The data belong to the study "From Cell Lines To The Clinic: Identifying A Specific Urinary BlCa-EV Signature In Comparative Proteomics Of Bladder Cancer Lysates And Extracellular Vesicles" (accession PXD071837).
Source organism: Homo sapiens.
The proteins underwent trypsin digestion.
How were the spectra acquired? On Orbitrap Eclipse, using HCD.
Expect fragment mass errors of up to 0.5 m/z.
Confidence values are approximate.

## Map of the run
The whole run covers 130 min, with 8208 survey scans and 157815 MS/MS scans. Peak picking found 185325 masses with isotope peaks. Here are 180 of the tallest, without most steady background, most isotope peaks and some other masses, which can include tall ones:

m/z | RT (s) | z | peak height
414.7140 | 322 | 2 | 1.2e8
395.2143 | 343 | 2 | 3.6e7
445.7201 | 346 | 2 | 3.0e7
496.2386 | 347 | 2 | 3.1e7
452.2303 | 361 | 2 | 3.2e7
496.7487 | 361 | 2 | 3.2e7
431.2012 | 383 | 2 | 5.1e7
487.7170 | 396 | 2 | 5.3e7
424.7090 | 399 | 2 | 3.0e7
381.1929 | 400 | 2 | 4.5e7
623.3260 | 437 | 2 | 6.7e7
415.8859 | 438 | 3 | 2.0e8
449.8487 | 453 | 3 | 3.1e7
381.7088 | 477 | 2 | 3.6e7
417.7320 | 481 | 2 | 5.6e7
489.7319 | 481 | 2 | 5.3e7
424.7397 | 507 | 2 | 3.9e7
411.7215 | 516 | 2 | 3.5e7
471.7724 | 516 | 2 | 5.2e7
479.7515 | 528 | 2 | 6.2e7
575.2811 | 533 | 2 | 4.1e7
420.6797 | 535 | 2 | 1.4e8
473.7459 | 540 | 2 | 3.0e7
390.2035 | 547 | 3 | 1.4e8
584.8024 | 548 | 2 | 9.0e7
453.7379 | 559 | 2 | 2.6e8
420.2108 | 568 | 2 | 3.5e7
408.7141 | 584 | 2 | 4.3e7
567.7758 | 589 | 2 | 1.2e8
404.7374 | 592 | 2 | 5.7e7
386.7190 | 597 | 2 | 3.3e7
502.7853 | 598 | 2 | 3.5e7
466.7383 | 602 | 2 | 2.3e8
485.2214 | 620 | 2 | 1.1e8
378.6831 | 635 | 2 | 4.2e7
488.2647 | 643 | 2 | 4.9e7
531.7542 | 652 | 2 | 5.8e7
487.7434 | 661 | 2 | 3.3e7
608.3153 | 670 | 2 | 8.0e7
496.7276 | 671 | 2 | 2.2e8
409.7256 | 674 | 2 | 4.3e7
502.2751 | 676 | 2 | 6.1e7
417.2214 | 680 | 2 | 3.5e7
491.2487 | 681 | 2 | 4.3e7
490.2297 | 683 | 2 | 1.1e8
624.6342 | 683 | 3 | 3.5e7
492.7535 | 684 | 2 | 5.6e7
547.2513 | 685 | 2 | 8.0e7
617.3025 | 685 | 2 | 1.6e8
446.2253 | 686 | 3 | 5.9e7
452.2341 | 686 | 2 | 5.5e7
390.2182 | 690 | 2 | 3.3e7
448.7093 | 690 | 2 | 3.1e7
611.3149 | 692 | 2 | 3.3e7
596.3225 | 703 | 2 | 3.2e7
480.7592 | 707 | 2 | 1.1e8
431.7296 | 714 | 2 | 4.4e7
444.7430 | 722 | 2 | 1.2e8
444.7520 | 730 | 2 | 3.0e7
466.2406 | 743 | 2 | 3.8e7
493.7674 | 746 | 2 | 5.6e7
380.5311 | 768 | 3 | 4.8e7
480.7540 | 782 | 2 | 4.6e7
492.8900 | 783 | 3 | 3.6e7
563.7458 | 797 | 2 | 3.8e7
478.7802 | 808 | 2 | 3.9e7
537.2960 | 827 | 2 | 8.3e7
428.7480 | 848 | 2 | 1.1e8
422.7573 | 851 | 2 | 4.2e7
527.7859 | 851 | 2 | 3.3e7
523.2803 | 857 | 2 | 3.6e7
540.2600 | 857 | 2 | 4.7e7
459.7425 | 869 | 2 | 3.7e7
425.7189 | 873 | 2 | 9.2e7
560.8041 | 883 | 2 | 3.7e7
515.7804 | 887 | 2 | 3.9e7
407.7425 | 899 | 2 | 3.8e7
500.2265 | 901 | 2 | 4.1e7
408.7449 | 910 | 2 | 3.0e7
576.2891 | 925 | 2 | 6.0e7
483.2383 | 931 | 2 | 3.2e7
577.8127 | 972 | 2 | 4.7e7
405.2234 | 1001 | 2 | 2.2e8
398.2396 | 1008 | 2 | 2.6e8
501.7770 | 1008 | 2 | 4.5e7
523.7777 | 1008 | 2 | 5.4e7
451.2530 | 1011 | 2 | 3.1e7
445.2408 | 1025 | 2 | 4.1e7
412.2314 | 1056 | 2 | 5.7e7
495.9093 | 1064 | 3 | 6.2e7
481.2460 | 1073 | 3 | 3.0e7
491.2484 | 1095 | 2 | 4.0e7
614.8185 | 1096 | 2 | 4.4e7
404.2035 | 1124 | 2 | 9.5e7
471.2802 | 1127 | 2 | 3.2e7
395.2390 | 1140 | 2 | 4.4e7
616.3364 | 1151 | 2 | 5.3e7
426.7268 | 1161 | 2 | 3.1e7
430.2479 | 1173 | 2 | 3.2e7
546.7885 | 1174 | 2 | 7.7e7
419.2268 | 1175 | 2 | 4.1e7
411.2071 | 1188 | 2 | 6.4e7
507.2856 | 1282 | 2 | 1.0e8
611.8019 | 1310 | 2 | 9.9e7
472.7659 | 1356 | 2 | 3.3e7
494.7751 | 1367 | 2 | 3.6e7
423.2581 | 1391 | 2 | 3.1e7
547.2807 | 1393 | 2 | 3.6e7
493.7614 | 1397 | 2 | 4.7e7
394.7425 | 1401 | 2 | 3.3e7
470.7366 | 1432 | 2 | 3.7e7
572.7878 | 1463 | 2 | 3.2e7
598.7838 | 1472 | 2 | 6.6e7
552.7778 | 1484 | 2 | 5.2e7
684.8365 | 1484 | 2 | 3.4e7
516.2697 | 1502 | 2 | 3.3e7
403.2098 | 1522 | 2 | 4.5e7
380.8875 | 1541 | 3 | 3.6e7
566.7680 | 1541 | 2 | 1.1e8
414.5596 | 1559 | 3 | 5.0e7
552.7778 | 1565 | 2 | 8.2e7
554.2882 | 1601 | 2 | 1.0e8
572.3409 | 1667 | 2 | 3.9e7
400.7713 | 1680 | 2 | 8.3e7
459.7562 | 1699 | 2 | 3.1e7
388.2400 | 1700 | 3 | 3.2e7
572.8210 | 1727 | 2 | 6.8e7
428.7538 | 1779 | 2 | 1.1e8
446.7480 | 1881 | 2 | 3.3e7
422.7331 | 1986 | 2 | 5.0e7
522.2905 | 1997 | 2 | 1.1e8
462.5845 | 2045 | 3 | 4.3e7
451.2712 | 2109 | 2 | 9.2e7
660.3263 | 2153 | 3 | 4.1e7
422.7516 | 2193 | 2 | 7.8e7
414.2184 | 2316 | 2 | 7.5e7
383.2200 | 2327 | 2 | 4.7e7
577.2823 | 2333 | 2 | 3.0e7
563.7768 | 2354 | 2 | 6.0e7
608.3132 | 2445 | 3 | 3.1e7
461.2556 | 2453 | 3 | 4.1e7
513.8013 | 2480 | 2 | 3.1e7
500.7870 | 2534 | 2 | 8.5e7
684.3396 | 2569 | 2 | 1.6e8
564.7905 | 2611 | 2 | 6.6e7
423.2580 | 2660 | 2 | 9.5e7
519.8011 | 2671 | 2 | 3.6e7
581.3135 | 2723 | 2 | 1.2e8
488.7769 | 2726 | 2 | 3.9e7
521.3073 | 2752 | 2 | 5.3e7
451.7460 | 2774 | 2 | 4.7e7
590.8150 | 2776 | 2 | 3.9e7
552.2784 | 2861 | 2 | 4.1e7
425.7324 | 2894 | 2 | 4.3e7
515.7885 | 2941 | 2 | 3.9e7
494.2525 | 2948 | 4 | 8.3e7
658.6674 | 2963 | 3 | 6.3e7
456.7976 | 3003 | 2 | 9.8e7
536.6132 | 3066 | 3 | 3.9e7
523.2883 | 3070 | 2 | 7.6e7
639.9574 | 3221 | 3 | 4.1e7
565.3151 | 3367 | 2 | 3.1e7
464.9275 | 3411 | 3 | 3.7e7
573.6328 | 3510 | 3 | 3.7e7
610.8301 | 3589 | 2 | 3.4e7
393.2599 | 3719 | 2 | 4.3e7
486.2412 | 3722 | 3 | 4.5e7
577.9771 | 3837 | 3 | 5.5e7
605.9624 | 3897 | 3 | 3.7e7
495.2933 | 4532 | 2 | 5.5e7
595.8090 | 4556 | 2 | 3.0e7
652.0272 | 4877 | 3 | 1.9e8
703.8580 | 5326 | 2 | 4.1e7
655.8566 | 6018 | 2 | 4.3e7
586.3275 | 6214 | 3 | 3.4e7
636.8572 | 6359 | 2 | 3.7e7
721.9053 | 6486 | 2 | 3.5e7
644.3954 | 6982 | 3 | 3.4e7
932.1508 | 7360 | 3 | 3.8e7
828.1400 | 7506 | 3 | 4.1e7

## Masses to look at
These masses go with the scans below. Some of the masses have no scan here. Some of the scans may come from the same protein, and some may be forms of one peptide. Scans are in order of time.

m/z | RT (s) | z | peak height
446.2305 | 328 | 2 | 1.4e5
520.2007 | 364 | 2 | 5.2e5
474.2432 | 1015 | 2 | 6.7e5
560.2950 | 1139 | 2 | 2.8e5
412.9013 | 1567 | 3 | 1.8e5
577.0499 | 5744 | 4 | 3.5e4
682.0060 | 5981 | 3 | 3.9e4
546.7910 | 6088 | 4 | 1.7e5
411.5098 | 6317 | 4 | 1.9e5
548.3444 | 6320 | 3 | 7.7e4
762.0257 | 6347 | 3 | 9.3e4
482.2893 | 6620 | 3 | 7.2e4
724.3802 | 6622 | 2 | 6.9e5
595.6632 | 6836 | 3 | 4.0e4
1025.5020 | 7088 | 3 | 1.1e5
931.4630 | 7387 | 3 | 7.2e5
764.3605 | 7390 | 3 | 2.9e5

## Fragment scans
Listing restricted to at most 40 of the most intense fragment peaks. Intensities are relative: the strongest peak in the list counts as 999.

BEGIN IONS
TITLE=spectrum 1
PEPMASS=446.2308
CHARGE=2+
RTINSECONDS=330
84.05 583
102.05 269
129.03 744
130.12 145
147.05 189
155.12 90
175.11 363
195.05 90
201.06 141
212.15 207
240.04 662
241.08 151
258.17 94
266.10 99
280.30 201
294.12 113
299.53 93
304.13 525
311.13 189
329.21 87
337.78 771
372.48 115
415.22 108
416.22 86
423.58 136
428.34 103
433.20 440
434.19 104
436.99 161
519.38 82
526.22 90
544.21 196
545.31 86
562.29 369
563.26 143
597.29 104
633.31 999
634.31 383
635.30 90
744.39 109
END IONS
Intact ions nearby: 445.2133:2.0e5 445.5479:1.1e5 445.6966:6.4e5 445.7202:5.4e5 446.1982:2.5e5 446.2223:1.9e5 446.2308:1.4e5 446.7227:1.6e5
Call: EKNSQASK - very strong, 98%
Protein: Anaphase-promoting complex subunit 1 (ANAPC1, Q9H1A4)
Fragment assignments:
102.05 a1
129.03 y1-H2O
147.05 y1
240.04 b2-H2O
258.17 b2
415.22 y4-H2O
433.20 y4
434.19 y4 M+1
634.31 y6
635.30 y6 M+1
744.39 y7-H2O

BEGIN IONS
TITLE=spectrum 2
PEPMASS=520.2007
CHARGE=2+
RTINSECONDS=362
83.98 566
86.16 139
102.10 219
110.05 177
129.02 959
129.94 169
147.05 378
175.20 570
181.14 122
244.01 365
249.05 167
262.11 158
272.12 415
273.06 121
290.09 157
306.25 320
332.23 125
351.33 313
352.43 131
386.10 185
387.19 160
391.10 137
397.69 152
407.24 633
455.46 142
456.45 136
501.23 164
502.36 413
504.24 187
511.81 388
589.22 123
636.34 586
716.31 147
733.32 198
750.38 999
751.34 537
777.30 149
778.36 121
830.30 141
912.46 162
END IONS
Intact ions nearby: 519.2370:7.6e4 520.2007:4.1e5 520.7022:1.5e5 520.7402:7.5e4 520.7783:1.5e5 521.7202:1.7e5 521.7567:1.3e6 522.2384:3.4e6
Call: EC(+57.02)NDNTMR - very strong, 99%
Protein: Anoctamin-10 (ANO10, Q9NW15)
Fragment assignments:
102.10 a1
175.20 y1
262.11 a2
272.12 b2-H2O
290.09 b2
306.25 y2
386.10 b3-H2O
407.24 y3
501.23 b4-H2O
504.24 y4-NH3
636.34 y5
716.31 b6-H2O
733.32 y6-NH3
750.38 y6
751.34 y6 M+1

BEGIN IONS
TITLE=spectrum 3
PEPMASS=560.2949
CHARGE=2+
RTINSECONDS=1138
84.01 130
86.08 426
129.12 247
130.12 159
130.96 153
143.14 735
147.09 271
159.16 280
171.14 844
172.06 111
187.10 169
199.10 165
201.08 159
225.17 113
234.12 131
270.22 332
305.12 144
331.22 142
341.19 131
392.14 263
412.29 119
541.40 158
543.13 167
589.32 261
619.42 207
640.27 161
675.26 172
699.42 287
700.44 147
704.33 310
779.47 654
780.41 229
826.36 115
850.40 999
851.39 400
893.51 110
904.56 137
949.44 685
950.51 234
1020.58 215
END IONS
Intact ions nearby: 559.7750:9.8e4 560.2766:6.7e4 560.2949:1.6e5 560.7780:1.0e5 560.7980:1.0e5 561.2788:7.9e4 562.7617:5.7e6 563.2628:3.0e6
Call: VAVAC(+57.02)NLSGTK - very strong, 99%
Protein: Pentatricopeptide repeat-containing protein 2, mitochondrial (PTCD2, Q8WV60)
Fragment assignments:
86.08 immonium L/I
129.12 y1-H2O
143.14 a2
147.09 y1
171.14 b2
270.22 b3
305.12 y3
341.19 b4
392.14 y4
619.42 y6
779.47 y7
780.41 y7 M+1
850.40 y8
851.39 y8 M+1
949.44 y9
950.51 y9 M+1
1020.58 y10

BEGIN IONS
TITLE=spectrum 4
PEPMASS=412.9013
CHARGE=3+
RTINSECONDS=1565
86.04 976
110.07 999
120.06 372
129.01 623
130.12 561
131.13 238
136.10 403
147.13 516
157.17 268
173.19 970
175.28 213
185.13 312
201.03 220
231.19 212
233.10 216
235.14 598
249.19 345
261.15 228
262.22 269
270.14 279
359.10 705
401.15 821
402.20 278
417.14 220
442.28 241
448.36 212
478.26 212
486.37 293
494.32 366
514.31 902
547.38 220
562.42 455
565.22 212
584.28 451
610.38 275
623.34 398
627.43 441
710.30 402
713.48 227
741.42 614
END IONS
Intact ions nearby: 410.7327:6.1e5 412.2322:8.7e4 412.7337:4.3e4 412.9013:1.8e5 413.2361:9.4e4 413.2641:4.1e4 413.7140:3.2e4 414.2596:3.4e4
Call: RIMLLNHPDK - very strong, 99%
Protein: Mitochondrial import inner membrane translocase subunit TIM14 (DNAJC19, Q96DA6)
Fragment assignments:
86.04 immonium L/I
110.07 immonium H
129.01 a1 or y1-H2O
147.13 y1
201.03 b3++
262.22 y2
270.14 b2
359.10 y3
401.15 b3
402.20 b3 M+1
478.26 y4-H2O
514.31 b4
610.38 y5
627.43 b5
741.42 b6

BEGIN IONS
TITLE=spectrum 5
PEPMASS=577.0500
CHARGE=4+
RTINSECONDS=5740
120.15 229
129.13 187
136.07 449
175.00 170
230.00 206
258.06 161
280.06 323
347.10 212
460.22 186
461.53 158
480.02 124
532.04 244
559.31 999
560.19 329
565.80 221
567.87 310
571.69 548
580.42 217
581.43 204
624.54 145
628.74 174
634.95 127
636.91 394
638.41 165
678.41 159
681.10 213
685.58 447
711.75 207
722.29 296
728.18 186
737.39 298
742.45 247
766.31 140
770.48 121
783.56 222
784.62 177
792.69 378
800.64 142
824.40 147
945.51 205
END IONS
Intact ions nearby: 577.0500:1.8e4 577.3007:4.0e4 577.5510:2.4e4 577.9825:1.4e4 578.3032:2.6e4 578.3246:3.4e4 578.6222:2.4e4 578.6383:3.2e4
Call: LPC(+57.02)HLAVRPLDPLTYPDGDR - strong, 90%
Protein: Protein FAM185A (FAM185A, Q8N0U4)
Fragment assignments:
136.07 immonium Y
175.00 y1
280.06 y5++
347.10 y3
559.31 y5
560.19 y5 M+1
565.80 y10-H2O++
636.91 b11++
685.58 b12++
722.29 y6
783.56 b14-H2O++
792.69 b14++

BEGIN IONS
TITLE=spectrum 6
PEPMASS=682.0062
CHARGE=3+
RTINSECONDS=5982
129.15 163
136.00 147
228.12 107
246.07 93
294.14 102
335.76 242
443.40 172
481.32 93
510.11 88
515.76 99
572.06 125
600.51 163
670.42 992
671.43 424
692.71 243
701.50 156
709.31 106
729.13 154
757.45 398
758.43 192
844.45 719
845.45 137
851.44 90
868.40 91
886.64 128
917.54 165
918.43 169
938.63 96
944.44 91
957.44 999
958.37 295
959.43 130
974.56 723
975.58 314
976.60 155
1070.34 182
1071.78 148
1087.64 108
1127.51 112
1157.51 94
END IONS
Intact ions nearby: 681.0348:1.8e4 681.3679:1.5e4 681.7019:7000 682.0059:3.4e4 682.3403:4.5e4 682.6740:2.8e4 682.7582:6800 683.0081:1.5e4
Call: KQDLDEDLLGC(+57.02)SPGDLLR - very strong, 99%
Protein: Follistatin-related protein 4 (FSTL4, Q6MZW2)
Fragment assignments:
129.15 b2++
335.76 y6++
670.42 y6
671.43 y6 M+1
757.45 y7
758.43 y7 M+1
844.45 b7
845.45 b7 M+1
917.54 y8
957.44 b8
958.37 b8 M+1
974.56 y9
975.58 y9 M+1
1087.64 y10
1127.51 b10

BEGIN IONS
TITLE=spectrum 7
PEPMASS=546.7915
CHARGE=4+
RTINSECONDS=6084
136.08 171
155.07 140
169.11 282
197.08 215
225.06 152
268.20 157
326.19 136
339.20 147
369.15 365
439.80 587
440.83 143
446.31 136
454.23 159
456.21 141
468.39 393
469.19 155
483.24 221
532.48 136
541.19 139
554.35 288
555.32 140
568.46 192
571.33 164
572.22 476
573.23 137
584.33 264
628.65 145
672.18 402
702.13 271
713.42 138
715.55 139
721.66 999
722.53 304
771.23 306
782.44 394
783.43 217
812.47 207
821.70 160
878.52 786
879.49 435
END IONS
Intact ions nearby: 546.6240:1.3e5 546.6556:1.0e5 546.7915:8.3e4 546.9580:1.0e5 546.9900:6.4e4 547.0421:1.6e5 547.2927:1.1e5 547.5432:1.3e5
Call: SHPYSPLPGLASVPGHMALPR - very strong, 99%
Protein: Fos-related antigen 2 (FOSL2, P15408)
Fragment assignments:
136.08 immonium Y
197.08 a2
225.06 b2
439.80 y8++
456.21 y4
468.39 y14+++
554.35 b5-H2O
555.32 b5-H2O M+1
568.46 y11++
572.22 b5
573.23 b5 M+1
702.13 y14++
782.44 b7
783.43 b7 M+1
878.52 y8

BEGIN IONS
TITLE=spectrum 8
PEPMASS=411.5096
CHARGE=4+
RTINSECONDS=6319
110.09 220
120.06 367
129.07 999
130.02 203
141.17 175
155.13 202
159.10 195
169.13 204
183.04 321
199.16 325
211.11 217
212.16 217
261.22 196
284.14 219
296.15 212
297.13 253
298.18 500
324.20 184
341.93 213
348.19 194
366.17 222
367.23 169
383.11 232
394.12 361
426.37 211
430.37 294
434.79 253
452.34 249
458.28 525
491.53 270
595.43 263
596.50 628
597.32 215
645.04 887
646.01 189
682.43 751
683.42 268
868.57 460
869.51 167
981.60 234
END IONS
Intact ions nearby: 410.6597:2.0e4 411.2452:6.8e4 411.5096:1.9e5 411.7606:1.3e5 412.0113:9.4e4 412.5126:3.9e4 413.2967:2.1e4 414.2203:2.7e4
Call: LLKPPLLWSHGLIR - very strong, 99%
Protein: Adhesion G-protein coupled receptor F1 (ADGRF1, Q5T601)
Fragment assignments:
110.09 immonium H
159.10 immonium W
199.16 a2
298.18 y5++
341.93 y6++
430.37 y11+++
434.79 y7++
452.34 b4
458.28 y4
491.53 y8++
595.43 y5
596.50 y10++
645.04 y11++
682.43 y6
683.42 y6 M+1
868.57 y7
869.51 y7 M+1
981.60 y8

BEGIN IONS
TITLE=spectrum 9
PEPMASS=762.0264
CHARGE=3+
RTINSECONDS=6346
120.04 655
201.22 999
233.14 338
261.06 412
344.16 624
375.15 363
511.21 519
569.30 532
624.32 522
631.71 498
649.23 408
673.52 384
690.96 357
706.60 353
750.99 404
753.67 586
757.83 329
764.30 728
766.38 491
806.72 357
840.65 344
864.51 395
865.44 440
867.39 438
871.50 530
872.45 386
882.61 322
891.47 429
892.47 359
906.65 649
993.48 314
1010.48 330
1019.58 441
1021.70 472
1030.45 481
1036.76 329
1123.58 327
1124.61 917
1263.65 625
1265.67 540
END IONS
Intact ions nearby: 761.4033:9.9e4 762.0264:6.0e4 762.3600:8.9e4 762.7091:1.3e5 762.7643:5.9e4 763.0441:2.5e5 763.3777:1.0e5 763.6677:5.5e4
Call: unidentified

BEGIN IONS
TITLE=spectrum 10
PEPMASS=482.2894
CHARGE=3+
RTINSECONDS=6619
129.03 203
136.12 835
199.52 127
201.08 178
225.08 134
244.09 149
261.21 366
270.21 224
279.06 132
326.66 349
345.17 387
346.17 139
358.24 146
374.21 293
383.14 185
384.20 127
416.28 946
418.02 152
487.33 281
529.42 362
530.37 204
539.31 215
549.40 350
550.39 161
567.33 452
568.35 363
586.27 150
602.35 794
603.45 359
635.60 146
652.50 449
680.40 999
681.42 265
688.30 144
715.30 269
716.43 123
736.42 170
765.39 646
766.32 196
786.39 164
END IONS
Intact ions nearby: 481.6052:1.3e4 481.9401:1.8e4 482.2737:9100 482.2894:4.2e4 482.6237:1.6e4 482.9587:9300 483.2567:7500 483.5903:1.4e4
Call: IRLPSLYDLINK - very strong, 99%
Protein: Adenosine 3'-phospho 5'-phosphosulfate transporter 2 (SLC35B3, Q9H1N7)
Fragment assignments:
129.03 y1-H2O
136.12 immonium Y
244.09 y2-NH3 or y4++
261.21 y2
270.21 b2
374.21 y3
383.14 y6++ or b3
487.33 y4
539.31 a5
567.33 b5
602.35 y5
603.45 y5 M+1
680.40 b6
681.42 b6 M+1
765.39 y6
766.32 y6 M+1

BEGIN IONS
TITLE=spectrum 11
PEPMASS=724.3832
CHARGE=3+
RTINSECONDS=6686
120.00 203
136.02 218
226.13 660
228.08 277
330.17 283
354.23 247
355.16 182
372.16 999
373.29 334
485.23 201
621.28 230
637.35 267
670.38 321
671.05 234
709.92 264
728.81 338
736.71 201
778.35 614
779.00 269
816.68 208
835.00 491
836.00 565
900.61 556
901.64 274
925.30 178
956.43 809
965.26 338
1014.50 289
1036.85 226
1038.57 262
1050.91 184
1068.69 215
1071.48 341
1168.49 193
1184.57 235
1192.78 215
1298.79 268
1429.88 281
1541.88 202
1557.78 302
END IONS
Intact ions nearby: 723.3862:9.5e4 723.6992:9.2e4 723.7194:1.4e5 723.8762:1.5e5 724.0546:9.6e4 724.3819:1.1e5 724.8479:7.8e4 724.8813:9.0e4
Call: GSVQMLTDFGPHGVLFLPQK - very strong, 99%
Protein: Lysosomal cobalamin transporter ABCD4 (ABCD4, O14678)
Fragment assignments:
120.00 immonium F
226.13 b3-H2O
354.23 y3-H2O or b4-H2O
372.16 y3 or b4
485.23 y4 or b5-H2O
670.38 y12++
778.35 y14++
835.00 y15++
900.61 y16++ or b17++
1014.50 y18++
1038.57 y9
1192.78 y11

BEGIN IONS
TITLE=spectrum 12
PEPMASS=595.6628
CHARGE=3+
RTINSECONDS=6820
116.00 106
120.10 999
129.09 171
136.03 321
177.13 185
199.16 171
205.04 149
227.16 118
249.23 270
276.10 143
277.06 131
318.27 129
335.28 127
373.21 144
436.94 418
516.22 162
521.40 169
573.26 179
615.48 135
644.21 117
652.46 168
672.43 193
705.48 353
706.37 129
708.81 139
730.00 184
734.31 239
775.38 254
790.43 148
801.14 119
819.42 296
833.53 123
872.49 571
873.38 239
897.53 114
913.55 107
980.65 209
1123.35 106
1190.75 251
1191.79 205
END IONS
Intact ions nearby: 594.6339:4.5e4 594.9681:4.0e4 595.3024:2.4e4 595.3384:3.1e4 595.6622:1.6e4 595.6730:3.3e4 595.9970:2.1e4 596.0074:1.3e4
Call: SPFQLVQIPC(+57.02)VIVER - very strong, 99%
Protein: Phosphatidylinositol 4-kinase type 2-beta (PI4K2B, Q8TCG2)
Fragment assignments:
120.10 immonium F
436.94 y7++
516.22 y4
573.26 b5
615.48 y5
672.43 b6
775.38 y6
801.14 y13++
872.49 y7
873.38 y7 M+1
913.55 b8

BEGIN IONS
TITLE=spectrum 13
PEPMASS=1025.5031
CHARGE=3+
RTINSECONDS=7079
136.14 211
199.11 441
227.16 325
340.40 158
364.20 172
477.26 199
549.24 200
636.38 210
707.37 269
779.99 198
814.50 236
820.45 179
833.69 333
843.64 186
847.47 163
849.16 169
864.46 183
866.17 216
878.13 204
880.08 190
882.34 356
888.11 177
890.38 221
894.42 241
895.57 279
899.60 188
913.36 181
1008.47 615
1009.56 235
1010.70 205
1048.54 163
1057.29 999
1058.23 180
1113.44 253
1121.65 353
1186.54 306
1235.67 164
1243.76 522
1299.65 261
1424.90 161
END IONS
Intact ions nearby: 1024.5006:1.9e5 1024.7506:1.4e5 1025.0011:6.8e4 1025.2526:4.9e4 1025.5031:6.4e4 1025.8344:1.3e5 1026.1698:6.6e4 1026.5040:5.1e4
Call: LLSYINEEPLDANGYFNLGMLAMDDKK - strong, 90%
Protein: Protein O-mannosyl-transferase TMTC3 (TMTC3, Q6ZXV5)
Fragment assignments:
136.14 immonium Y
199.11 a2
227.16 b2
477.26 b4
636.38 y5
707.37 y6
820.45 y7
894.42 y16++
1008.47 y9
1009.56 y9 M+1
1057.29 y19++
1121.65 y10
1186.54 y21++
1235.67 y11
1299.65 y23++
1424.90 y25++

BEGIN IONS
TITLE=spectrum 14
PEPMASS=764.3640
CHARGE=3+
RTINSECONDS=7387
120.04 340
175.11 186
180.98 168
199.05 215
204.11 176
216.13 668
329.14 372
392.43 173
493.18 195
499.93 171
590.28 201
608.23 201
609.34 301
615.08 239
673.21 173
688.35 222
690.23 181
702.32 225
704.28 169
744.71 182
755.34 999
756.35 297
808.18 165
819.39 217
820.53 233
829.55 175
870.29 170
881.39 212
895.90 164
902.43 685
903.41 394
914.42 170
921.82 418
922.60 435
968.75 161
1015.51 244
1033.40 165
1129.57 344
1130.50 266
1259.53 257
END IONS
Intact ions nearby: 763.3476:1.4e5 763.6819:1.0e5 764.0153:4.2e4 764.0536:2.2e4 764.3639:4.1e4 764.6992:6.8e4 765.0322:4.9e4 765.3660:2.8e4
Call: SQIMLDMLTENLFFDTGMGK - very strong, 99%
Protein: Sterile alpha motif domain-containing protein 9 (SAMD9, Q5K651)
Fragment assignments:
120.04 immonium F
199.05 b2-NH3
204.11 y2
216.13 b2
329.14 b3
493.18 y5
590.28 y6-H2O
608.23 y6
688.35 b6
755.34 y7
756.35 y7 M+1
819.39 b7
902.43 y8
903.41 y8 M+1
914.42 b8-H2O
1015.51 y9
1033.40 b9
1129.57 y10
1130.50 y10 M+1

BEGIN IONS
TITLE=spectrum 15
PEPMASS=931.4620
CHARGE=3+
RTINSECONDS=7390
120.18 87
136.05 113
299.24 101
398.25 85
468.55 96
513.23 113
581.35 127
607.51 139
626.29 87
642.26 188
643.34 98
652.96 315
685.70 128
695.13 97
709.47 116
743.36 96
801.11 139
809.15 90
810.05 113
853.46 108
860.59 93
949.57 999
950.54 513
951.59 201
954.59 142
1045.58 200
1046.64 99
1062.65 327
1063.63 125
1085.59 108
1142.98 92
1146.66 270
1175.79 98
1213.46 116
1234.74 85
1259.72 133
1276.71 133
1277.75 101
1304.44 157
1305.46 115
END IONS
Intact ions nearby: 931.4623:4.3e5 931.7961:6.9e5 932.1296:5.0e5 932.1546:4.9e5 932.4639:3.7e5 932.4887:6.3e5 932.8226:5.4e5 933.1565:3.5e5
Call: HDFIETN(+0.98)GDNC(+57.02)LVTLLPLLNMAYK - moderate, 70% or HDFIETNGDN(+0.98)C(+57.02)LVTLLPLLNMAYK - very weak, 15%
The fragments leave the site open.
Protein: Plasmanylethanolamine desaturase 1 (PEDS1, A5PLL7)
Fragment assignments (top candidate):
120.18 immonium F
136.05 immonium Y
513.23 b4
626.29 y5
642.26 b5
643.34 b5 M+1
652.96 b11++
709.47 b12++
743.36 b6
809.15 b14++
949.57 y8
950.54 y8 M+1
1045.58 y9-NH3
1046.64 y9-NH3 M+1
1062.65 y9
1063.63 y9 M+1
1175.79 y10
1259.72 y11-NH3
1276.71 y11
1277.75 y11 M+1
1304.44 b11
1305.46 b11 M+1

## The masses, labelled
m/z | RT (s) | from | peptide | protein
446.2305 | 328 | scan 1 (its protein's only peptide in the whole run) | EKNSQASK | ANAPC1 (rests on one peptide)
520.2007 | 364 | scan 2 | EC(+57.02)NDNTMR | ANO10
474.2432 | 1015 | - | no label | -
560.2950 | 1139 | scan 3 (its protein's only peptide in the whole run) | VAVAC(+57.02)NLSGTK | PTCD2 (rests on one peptide)
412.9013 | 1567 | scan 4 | RIMLLNHPDK | DNAJC19
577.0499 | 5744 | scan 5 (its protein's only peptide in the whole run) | LPC(+57.02)HLAVRPLDPLTYPDGDR | FAM185A (rests on one peptide)
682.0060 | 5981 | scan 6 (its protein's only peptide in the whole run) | KQDLDEDLLGC(+57.02)SPGDLLR | FSTL4 (rests on one peptide)
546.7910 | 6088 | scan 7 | SHPYSPLPGLASVPGHMALPR | FOSL2
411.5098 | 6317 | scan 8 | LLKPPLLWSHGLIR | ADGRF1
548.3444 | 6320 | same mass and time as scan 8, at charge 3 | LLKPPLLWSHGLIR | ADGRF1
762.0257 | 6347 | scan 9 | no label | -
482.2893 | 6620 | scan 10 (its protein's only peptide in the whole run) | IRLPSLYDLINK | SLC35B3 (rests on one peptide)
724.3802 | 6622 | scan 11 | GSVQMLTDFGPHGVLFLPQK | ABCD4
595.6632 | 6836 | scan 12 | SPFQLVQIPC(+57.02)VIVER | PI4K2B
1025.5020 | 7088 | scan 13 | LLSYINEEPLDANGYFNLGMLAMDDKK | TMTC3
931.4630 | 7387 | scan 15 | HDFIETN(+0.98)GDNC(+57.02)LVTLLPLLNMAYK (site uncertain) | PEDS1
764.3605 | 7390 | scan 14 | SQIMLDMLTENLFFDTGMGK | SAMD9